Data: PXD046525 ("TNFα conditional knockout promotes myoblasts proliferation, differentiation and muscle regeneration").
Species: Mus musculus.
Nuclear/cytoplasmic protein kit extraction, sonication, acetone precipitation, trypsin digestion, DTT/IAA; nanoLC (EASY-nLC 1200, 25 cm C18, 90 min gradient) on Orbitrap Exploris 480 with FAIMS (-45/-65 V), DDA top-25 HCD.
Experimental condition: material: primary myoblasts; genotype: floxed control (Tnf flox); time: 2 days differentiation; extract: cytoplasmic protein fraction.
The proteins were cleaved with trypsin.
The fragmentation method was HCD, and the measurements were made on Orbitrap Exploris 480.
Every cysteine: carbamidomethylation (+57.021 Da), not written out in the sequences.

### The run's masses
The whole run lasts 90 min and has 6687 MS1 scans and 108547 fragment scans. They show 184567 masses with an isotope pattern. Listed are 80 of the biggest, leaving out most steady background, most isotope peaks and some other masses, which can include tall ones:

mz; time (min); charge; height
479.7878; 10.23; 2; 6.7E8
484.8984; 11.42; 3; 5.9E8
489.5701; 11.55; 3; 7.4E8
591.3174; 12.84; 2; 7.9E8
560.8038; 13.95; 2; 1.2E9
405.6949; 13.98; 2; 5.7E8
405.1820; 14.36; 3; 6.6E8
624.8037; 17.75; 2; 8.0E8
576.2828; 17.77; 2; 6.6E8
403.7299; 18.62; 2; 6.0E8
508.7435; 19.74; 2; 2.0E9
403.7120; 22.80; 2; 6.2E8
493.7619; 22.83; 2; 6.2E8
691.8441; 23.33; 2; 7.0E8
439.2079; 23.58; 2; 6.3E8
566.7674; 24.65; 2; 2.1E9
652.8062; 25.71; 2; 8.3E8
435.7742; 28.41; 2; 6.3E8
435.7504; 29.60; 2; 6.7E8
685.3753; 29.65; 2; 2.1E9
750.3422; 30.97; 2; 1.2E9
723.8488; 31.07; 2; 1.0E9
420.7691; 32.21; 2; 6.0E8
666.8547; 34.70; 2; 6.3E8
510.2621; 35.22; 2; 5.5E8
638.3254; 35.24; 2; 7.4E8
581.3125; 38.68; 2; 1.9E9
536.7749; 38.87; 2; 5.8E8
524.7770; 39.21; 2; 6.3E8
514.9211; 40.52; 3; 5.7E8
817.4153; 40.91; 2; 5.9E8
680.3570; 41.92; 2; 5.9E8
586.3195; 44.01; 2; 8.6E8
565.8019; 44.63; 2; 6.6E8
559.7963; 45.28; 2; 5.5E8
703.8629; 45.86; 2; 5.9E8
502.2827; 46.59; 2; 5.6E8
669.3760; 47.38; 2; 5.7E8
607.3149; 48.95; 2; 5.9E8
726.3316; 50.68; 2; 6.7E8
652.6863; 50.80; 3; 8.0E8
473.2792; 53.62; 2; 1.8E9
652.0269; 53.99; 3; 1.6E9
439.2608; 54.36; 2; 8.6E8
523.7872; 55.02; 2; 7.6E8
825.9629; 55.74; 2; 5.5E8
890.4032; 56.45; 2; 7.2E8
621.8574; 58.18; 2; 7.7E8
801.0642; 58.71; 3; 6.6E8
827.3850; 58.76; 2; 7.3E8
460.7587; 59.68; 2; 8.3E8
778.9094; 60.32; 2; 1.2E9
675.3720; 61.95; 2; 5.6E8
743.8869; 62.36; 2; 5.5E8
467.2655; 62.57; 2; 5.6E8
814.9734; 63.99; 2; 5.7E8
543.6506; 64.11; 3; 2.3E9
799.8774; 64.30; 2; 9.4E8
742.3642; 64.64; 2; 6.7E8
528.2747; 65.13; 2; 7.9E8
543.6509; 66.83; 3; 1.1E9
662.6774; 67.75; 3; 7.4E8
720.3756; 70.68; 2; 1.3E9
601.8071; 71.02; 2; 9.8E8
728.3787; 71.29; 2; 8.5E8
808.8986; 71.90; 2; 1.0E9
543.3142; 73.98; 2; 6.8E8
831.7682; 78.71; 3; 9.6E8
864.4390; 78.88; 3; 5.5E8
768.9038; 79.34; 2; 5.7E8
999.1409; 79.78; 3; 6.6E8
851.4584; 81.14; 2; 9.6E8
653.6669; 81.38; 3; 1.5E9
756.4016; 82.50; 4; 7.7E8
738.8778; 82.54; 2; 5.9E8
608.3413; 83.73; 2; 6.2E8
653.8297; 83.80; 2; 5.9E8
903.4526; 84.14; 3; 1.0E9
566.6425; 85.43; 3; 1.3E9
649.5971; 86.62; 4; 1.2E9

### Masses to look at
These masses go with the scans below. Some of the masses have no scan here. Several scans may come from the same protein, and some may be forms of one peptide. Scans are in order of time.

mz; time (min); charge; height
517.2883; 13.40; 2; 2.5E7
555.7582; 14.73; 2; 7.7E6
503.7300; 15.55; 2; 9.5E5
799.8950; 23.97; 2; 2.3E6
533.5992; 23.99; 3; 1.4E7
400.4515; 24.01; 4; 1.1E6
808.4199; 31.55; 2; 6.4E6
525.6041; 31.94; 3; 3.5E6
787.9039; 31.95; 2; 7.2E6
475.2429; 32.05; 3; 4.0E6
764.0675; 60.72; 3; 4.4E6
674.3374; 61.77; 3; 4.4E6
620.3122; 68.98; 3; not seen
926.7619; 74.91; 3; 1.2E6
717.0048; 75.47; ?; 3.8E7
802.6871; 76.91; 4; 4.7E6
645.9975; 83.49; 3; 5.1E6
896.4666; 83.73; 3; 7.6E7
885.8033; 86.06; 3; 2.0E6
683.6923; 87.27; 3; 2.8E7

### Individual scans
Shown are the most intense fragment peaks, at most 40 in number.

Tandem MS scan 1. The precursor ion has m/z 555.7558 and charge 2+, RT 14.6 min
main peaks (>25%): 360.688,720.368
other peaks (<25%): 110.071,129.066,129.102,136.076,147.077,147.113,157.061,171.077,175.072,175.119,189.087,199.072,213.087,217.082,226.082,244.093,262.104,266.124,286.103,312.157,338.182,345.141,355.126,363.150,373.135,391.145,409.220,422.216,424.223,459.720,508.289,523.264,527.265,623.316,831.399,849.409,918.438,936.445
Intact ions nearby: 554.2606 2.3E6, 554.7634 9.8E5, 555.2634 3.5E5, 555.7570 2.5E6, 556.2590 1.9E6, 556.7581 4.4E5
Assignment: SSSEPDVAYR
Estimated probability: 99%
From: Collagen alpha-1(V) chain (Col5a1, O88207)
Fragment matches: immonium Y at 136.076, a2 at 147.077, b2-H2O at 157.061, b2 at 175.072, y1 at 175.119, internal-SE-CO at 189.087, internal-SE-H2O at 199.072, internal-PD at 213.087, internal-SE at 217.082, b3-H2O at 244.093, b3 at 262.104, internal-PDV at 312.157, y2 at 338.182, y6^2 at 360.688, a4 at 363.150, b4-H2O at 373.135, b4 at 391.145, y3 at 409.220, y8-H2O^2 at 459.720, y4 at 508.289, y5 at 623.316, y6 at 720.368, y7-H2O at 831.399, y7 at 849.409, y8-H2O at 918.438, y8 at 936.445

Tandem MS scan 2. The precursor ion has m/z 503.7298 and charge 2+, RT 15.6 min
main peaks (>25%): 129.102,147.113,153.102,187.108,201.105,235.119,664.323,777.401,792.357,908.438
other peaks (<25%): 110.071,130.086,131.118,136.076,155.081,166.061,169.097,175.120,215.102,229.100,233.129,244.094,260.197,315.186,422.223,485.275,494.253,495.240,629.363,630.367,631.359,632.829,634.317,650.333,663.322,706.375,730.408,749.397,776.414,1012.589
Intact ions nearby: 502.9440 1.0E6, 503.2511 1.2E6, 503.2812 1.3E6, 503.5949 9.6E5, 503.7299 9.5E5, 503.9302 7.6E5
Assignment: DVGDDCVVK
Estimated probability: 90%
From: HAUS augmin-like complex subunit 7 (Haus7, Q8BKT8)
Fragment matches: y1-H2O at 129.102, y1-NH3 at 130.086, y1 at 147.113, a2 at 187.108, b2 at 215.102, y7 at 792.357

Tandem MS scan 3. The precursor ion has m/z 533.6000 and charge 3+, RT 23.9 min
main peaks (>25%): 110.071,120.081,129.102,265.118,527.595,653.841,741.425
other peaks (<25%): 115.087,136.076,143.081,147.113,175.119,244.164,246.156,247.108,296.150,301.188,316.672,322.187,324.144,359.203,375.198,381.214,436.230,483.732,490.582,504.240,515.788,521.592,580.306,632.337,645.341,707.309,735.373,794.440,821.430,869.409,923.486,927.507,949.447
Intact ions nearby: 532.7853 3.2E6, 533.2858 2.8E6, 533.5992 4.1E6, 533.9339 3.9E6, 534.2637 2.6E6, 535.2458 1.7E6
Assignment: EYFERLEKEEAR
Estimated probability: 99%
From: cAMP-dependent protein kinase type I-alpha regulatory subunit (Prkar1a, Q9DBC7)
Fragment matches: immonium F at 120.081, immonium Y at 136.076, y1 at 175.119, y2 at 246.156, a2 at 265.118, y5^2 at 316.672, y3 at 375.198, y10^3 at 436.230, y11^3 at 490.582, y4 at 504.240, y8^2 at 515.788, precursor-H2O^3 at 527.595, y9^2 at 580.306, y5 at 632.337, y10^2 at 653.841, b5-H2O at 707.309, y11^2 at 735.373, b7-H2O at 949.447

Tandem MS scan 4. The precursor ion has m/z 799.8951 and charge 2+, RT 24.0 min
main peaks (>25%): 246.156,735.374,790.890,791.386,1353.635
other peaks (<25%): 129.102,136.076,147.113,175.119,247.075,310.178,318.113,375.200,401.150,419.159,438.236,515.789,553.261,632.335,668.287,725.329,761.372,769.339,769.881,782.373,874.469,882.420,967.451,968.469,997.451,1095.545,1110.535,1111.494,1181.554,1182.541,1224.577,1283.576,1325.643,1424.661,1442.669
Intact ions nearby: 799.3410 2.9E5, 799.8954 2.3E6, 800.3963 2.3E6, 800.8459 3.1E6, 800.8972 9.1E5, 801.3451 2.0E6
Same neutral mass as scan 3, at another charge and at about the same time. Shared peaks include that scan's y1, y2, y3, y5, y8^2 and y11^2.
Assignment: EYFERLEKEEAR
Estimated probability: 99%
From: cAMP-dependent protein kinase type I-alpha regulatory subunit (Prkar1a, Q9DBC7)
Fragment matches: immonium Y at 136.076, y1 at 175.119, y2 at 246.156, y3 at 375.200, y8^2 at 515.789, y5 at 632.335, b5 at 725.329, y11^2 at 735.374, y6 at 761.372, precursor-H2O^2 at 790.890, precursor-NH3^2 at 791.386, y7 at 874.469, b7 at 967.451, b8 at 1095.545, b9 at 1224.577, a10 at 1325.643, b10 at 1353.635, b11 at 1424.661
Looks chimeric with: MDATANDITNDQYK, 2+, precursor 800.35. Ions: y1 at 147.113, b2 at 247.075, y2 at 310.178, b3 at 318.113, b4 at 419.159, y3 at 438.236, y4 at 553.261

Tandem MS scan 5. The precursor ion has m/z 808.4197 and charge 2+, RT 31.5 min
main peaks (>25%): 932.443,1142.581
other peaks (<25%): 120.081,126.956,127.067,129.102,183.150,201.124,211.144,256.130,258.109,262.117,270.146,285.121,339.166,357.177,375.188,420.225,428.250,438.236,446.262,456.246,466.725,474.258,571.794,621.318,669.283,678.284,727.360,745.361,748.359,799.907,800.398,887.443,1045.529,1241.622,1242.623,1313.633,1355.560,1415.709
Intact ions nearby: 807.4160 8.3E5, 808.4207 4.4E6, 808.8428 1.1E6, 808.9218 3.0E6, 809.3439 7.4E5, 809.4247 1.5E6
Assignment: VTSSVPLPSGGTSSPSR
Estimated probability: 90%
From: Sorting nexin-17 (Snx17, Q8BVL3)
Fragment matches: internal-PL-CO at 183.150, b2 at 201.124, internal-PL at 211.144, b3-H2O at 270.146, b4-H2O at 357.177, b4 at 375.188, a5 at 446.262, b5-H2O at 456.246, y10^2 at 466.725, b5 at 474.258, y12^2 at 571.794, y8 at 748.359, precursor-NH3^2 at 799.907, y10 at 932.443, y11 at 1045.529, y12 at 1142.581, y15 at 1415.709

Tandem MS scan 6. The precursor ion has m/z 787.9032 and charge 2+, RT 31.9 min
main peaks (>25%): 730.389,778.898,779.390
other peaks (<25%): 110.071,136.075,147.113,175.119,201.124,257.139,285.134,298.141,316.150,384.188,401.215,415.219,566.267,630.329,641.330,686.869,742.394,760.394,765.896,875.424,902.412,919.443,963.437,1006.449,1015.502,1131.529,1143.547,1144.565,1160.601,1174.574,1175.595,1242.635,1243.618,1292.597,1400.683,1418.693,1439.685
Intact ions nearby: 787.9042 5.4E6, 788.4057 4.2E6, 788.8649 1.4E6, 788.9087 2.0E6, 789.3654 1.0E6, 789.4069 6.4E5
Assignment: DSIVQLCTTRPER
Estimated probability: 99%
From: cAMP-dependent protein kinase type I-alpha regulatory subunit (Prkar1a, Q9DBC7)
Fragment matches: y1 at 175.119, internal-SI at 201.124, b3-H2O at 298.141, b3 at 316.150, y3-NH3 at 384.188, y3 at 401.215, b4 at 415.219, y10^2 at 630.329, y5-NH3 at 641.330, y11^2 at 686.869, y12^2 at 730.389, y6-NH3 at 742.394, precursor-H2O^2 at 778.898, precursor-NH3^2 at 779.390, y7-NH3 at 902.412, y7 at 919.443, y8-NH3 at 1015.502, y9-NH3 at 1143.547, y10-NH3 at 1242.635, b12 at 1400.683

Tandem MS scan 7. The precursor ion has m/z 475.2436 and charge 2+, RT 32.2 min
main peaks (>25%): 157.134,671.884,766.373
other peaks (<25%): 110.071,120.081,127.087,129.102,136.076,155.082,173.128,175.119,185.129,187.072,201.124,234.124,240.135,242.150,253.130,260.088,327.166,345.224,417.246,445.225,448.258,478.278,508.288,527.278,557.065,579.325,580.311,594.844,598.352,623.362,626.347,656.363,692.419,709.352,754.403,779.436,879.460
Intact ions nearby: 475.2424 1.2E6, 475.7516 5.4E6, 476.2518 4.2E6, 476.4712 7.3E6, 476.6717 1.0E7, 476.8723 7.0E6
Assignment: GADSSIFPR
Estimated probability: 60%
From: Phospholipid-transporting ATPase IH (Atp11a, P98197) (or a close relative), if the peptide is right
Fragment matches: immonium F at 120.081, y1 at 175.119

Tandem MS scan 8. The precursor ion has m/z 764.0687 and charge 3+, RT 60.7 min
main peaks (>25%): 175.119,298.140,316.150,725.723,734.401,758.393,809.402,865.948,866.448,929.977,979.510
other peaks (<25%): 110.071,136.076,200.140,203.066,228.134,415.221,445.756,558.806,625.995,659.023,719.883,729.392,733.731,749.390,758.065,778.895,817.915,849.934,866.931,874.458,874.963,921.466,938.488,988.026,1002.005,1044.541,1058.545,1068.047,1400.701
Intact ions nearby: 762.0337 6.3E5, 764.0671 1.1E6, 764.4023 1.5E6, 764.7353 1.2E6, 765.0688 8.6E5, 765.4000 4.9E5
Relative to scan 6, the neutral mass is about 715.39 Da heavier. Recurring here: scan 6's b3, b4, b12 and y1. Moved by the same mass, divided by the ion's charge: that scan's y10^2 to 988.026 (y16^2 here).
Assignment: DSIVQLCTTRPERPMAFLR
Estimated probability: 99%
From: cAMP-dependent protein kinase type I-alpha regulatory subunit (Prkar1a, Q9DBC7)
Fragment matches: y1 at 175.119, internal-VQ-CO at 200.140, b2 at 203.066, internal-VQ at 228.134, b3-H2O at 298.140, b3 at 316.150, b4 at 415.221, y7^2 at 445.756, y9^2 at 558.806, y16^3 at 659.023, y18^3 at 725.723, y12-NH3^2 at 729.392, y6 at 734.401, precursor-H2O^3 at 758.065, precursor-NH3^3 at 758.393, b13^2 at 778.895, y13-NH3^2 at 809.402, y13^2 at 817.915, y14-NH3^2 at 865.948, y14-NH3^2 isotope at 866.448, y14^2 at 874.458, y14^2 isotope at 874.963, y15-NH3^2 at 929.977, y15^2 at 938.488, y16-NH3^2 at 979.510, y16^2 at 988.026, b17^2 at 1002.005, b18^2 at 1058.545, b12 at 1400.701

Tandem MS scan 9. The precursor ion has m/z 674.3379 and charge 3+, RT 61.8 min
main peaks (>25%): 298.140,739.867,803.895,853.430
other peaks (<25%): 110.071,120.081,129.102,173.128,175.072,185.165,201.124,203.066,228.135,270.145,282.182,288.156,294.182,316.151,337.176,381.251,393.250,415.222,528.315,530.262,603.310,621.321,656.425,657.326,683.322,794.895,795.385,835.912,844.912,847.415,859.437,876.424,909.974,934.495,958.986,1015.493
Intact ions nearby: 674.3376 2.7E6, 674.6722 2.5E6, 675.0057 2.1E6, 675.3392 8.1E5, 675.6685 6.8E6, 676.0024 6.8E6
Relative to scan 8, the neutral mass is about 269.19 Da lighter. Shared peaks include scan 8's b2, b3 and b4. Moved by the same mass, divided by the ion's charge: scan 8's y13^2 to 683.322 (y11^2 here), y14^2 to 739.867 (y12^2 here), y15^2 to 803.895 (y13^2 here), y16^2 to 853.430 (y14^2 here).
Assignment: DSIVQLCTTRPERPMAF
Estimated probability: 99%
From: cAMP-dependent protein kinase type I-alpha regulatory subunit (Prkar1a, Q9DBC7)
Fragment matches: immonium F at 120.081, internal-SI-CO at 173.128, a2 at 175.072, internal-SI at 201.124, b2 at 203.066, internal-VQ at 228.135, a3 at 288.156, b3-H2O at 298.140, b3 at 316.151, b4 at 415.222, y10^2 at 603.310, y5 at 621.321, y11^2 at 683.322, y12^2 at 739.867, y13-H2O^2 at 794.895, y13-NH3^2 at 795.385, y13^2 at 803.895, y14-NH3^2 at 844.912, y7 at 847.415, y14^2 at 853.430, y15^2 at 909.974

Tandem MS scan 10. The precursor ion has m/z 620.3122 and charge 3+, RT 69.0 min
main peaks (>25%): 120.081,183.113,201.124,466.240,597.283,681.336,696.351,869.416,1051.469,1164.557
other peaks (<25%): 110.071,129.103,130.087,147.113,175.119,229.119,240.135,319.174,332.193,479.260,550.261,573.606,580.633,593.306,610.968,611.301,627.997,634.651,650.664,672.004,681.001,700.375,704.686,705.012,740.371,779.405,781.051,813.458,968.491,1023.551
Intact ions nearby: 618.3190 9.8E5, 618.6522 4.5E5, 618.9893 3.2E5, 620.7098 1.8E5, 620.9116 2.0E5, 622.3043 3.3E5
Assignment: SDHPIIDTNGIVMFGSR
Estimated probability: 90%
From: Collagen alpha-1(V) chain (Col5a1, O88207)
Fragment matches: immonium H at 110.071, immonium F at 120.081, y1 at 175.119, y3 at 319.174, y4 at 466.240, b5 at 550.261, y5 at 597.283, y6 at 696.351

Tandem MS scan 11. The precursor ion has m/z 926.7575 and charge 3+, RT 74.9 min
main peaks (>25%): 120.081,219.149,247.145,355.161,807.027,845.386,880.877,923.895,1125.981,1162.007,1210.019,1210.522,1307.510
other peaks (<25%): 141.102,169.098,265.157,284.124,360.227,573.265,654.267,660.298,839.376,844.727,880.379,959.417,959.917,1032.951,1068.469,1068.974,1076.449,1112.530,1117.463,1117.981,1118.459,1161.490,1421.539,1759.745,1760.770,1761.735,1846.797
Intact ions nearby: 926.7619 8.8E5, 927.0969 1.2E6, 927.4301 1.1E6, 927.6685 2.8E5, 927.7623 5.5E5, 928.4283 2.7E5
Assignment: FVLPAN[Deamidated]AFASPLQNPDNHCFCTEK
Estimated probability: 90%
From: Platelet glycoprotein 4 (Cd36, Q08857)
Fragment matches: immonium F at 120.081, internal-PA-CO at 141.102, internal-PA at 169.098, a2 at 219.149, b2 at 247.145, internal-PAN[Deamidated] at 284.124, internal-PAN[Deamidated]A at 355.161, b3 at 360.227, internal-PAN[Deamidated]AFA at 573.265, y10^2 at 654.267, y14^2 at 880.379, y14^2 isotope at 880.877, y15^2 at 923.895, y16^2 at 959.417, y16^2 isotope at 959.917, y17^2 at 1032.951, y18^2 at 1068.469, y18^2 isotope at 1068.974, b20-H2O^2 at 1112.530, y19-NH3^2 at 1117.463, y19^2 at 1125.981, y20^2 at 1161.490, y21^2 at 1210.019, y21^2 isotope at 1210.522, y10 at 1307.510, y11 at 1421.539, y14 at 1759.745, y15 at 1846.797

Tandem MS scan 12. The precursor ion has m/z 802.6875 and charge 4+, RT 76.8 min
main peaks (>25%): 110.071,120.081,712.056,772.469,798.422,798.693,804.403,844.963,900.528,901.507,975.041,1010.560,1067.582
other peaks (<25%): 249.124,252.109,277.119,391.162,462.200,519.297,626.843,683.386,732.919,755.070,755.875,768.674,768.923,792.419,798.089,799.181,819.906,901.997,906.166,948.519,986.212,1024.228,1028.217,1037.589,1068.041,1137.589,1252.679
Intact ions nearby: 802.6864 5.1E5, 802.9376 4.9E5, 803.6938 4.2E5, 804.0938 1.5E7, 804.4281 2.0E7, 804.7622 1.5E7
Assignment: HNIQALLKDSIVQLCTTRPERPMAFLR
Estimated probability: 60%
From: cAMP-dependent protein kinase type I-alpha regulatory subunit (Prkar1a, Q9DBC7), if the peptide is right
Fragment matches: immonium H at 110.071, immonium F at 120.081, b2 at 252.109, precursor-NH3^4 at 798.422, b8-H2O at 900.528, y24^3 at 948.519, y25^3 at 986.212, y26^3 at 1024.228

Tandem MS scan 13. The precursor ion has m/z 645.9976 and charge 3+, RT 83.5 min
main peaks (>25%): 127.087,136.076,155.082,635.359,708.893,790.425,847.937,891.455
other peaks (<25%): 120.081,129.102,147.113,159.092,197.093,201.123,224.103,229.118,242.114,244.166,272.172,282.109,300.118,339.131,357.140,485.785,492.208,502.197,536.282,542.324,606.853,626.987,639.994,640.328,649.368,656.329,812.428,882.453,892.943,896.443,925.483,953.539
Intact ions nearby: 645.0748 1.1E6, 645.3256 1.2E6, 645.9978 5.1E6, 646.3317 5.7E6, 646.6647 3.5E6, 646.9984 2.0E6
Assignment: GPSDYFGEIALLMNRPR
Estimated probability: 99%
From: cAMP-dependent protein kinase type I-alpha regulatory subunit (Prkar1a, Q9DBC7)
Fragment matches: immonium F at 120.081, a2 at 127.087, immonium Y at 136.076, b2 at 155.082, b3-H2O at 224.103, b3 at 242.114, y2 at 272.172, internal-PSD-H2O at 282.109, internal-PSD at 300.118, b4-H2O at 339.131, b4 at 357.140, y8^2 at 485.785, b5-H2O at 502.197, y10^2 at 606.853, y16^3 at 626.987, y11^2 at 635.359, precursor-H2O^3 at 639.994, precursor-H2O^3 isotope at 640.328, y5-NH3 at 656.329, y12^2 at 708.893, y13^2 at 790.425, y14^2 at 847.937, y15-H2O^2 at 882.453, y15^2 at 891.455, y8-NH3 at 953.539

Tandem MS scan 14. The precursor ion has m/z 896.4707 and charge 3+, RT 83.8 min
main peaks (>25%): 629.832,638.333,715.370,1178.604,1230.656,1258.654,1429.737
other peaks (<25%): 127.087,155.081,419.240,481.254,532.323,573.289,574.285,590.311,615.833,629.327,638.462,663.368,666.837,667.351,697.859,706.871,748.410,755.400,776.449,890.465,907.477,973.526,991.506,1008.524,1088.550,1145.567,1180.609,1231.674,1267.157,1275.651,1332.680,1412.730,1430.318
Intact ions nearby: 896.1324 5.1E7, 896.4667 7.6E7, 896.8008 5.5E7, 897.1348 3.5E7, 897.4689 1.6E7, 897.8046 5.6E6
Assignment: GPP[Oxidation]GRPGLPGADGLPGPP[Oxidation]GTMLMLPFR
Estimated probability: 65%
Alternative assignments: GPPGRP[Oxidation]GLPGADGLPGPP[Oxidation]GTMLMLPFR (5%)
From: Collagen alpha-1(V) chain (Col5a1, O88207) (or a close relative), if the peptide is right
Fragment matches, taking the likeliest candidate: a2 at 127.087, b2 at 155.081, y3 at 419.240, b5 at 481.254, y4 at 532.323, b13^2 at 573.289, y11-H2O^2 at 629.327, b14^2 at 629.832, y11^2 at 638.333, y5 at 663.368, y12^2 at 666.837, b16-H2O^2 at 697.859, b16^2 at 706.871, y13^2 at 715.370, b8 at 748.410, b17^2 at 755.400, y6 at 776.449, precursor-H2O^3 at 890.465, b11 at 973.526, y8-NH3 at 991.506, b12 at 1088.550, b13 at 1145.567, y10 at 1178.604, a14 at 1230.656, b14 at 1258.654, y25^2 at 1267.157, y11 at 1275.651, y12 at 1332.680, b16 at 1412.730, y13 at 1429.737

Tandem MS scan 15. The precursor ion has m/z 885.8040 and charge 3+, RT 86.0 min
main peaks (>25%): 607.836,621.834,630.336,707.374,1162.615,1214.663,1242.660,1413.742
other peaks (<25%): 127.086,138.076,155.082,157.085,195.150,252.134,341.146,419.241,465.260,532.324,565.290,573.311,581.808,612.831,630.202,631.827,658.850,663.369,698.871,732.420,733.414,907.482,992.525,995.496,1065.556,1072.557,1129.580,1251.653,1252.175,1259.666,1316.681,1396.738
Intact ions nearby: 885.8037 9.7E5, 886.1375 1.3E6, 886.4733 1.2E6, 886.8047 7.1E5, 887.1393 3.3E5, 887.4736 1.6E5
Assignment: GPPGRPGLPGADGLPGPPGTMLMLPFR
Estimated probability: 99%
From: Collagen alpha-1(V) chain (Col5a1, O88207) (or a close relative)
Fragment matches: a2 at 127.086, b2 at 155.082, b3 at 252.134, internal-PGAD at 341.146, y3 at 419.241, b5 at 465.260, y4 at 532.324, b13^2 at 565.290, y10^2 at 581.808, b14-H2O^2 at 612.831, b14^2 at 621.834, y11^2 at 630.336, y12^2 at 658.850, y5 at 663.369, b16^2 at 698.871, y13^2 at 707.374, b8 at 732.420, y7 at 907.482, y9 at 1065.556, b12 at 1072.557, b13 at 1129.580, y10 at 1162.615, a14 at 1214.663, b14 at 1242.660, y11 at 1259.666, y12 at 1316.681, b16 at 1396.738, y13 at 1413.742

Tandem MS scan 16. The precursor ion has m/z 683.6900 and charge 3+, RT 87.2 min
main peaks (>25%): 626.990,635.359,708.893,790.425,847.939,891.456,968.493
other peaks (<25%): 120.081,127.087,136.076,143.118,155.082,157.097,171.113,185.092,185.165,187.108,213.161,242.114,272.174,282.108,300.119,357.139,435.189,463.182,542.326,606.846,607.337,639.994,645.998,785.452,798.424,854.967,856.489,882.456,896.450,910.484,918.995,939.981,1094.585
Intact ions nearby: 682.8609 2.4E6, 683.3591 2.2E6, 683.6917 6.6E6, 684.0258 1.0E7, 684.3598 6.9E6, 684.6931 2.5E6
Relative to scan 13, this peptide measures about 113.08 Da heavier. Shared peaks include that scan's y2, y10^2, y11^2, y12^2, y13^2, y14^2, y15^2 and y16^3.
Assignment: LGPSDYFGEIALLMNRPR
Estimated probability: 99%
From: cAMP-dependent protein kinase type I-alpha regulatory subunit (Prkar1a, Q9DBC7)
Fragment matches: immonium F at 120.081, internal-GP-CO at 127.087, immonium Y at 136.076, a2 at 143.118, internal-GP at 155.082, internal-PS-CO at 157.097, b2 at 171.113, internal-PS at 185.092, internal-GPS at 242.114, y2 at 272.174, internal-PSD-H2O at 282.108, internal-PSD at 300.119, internal-GPSD at 357.139, internal-PSDY at 463.182, y10^2 at 606.846, y16^3 at 626.990, y11^2 at 635.359, y17^3 at 645.998, y12^2 at 708.893, y13^2 at 790.425, y14^2 at 847.939, y15-H2O^2 at 882.456, y15^2 at 891.456, y16^2 at 939.981, y17^2 at 968.493

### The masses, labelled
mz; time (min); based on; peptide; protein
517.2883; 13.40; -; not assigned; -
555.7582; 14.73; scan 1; SSSEPDVAYR; Col5a1
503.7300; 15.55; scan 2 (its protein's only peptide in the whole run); DVGDDCVVK; Haus7 (rests on one peptide)
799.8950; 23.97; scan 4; EYFERLEKEEAR; Prkar1a
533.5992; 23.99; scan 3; EYFERLEKEEAR; Prkar1a
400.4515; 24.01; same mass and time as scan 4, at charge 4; EYFERLEKEEAR; Prkar1a
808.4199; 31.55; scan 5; VTSSVPLPSGGTSSPSR; Snx17
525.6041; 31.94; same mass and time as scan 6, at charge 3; DSIVQLCTTRPER; Prkar1a
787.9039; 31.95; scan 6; DSIVQLCTTRPER; Prkar1a
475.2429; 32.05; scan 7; GADSSIFPR (uncertain); Atp11a (or a close relative), if the peptide is right
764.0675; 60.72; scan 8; DSIVQLCTTRPERPMAFLR; Prkar1a
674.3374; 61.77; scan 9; DSIVQLCTTRPERPMAF; Prkar1a
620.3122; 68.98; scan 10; SDHPIIDTNGIVMFGSR; Col5a1
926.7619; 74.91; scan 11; FVLPAN[Deamidated]AFASPLQNPDNHCFCTEK; Cd36
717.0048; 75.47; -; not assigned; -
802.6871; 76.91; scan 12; HNIQALLKDSIVQLCTTRPERPMAFLR (uncertain); Prkar1a, if the peptide is right
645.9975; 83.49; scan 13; GPSDYFGEIALLMNRPR; Prkar1a
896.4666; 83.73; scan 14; GPP[Oxidation]GRPGLPGADGLPGPP[Oxidation]GTMLMLPFR (uncertain); Col5a1 (or a close relative), if the peptide is right
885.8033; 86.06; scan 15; GPPGRPGLPGADGLPGPPGTMLMLPFR; Col5a1 (or a close relative)
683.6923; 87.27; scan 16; LGPSDYFGEIALLMNRPR; Prkar1a

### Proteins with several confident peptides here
- Scans 1, 10 and 15: 3 peptides of Collagen alpha-1(V) chain (Col5a1, O88207). These scans cover residues 67-76, 194-210 and 499-525 of its 1838 residues. 1 of the peptides could also come from a close relative. Scan 14 may belong here too.
- Scans 3, 4, 6, 8, 9, 13 and 16: 6 peptides of cAMP-dependent protein kinase type I-alpha regulatory subunit (Prkar1a, Q9DBC7). These scans cover residues 33-63 and 318-335 of its 381 residues. Scan 12 may belong here too.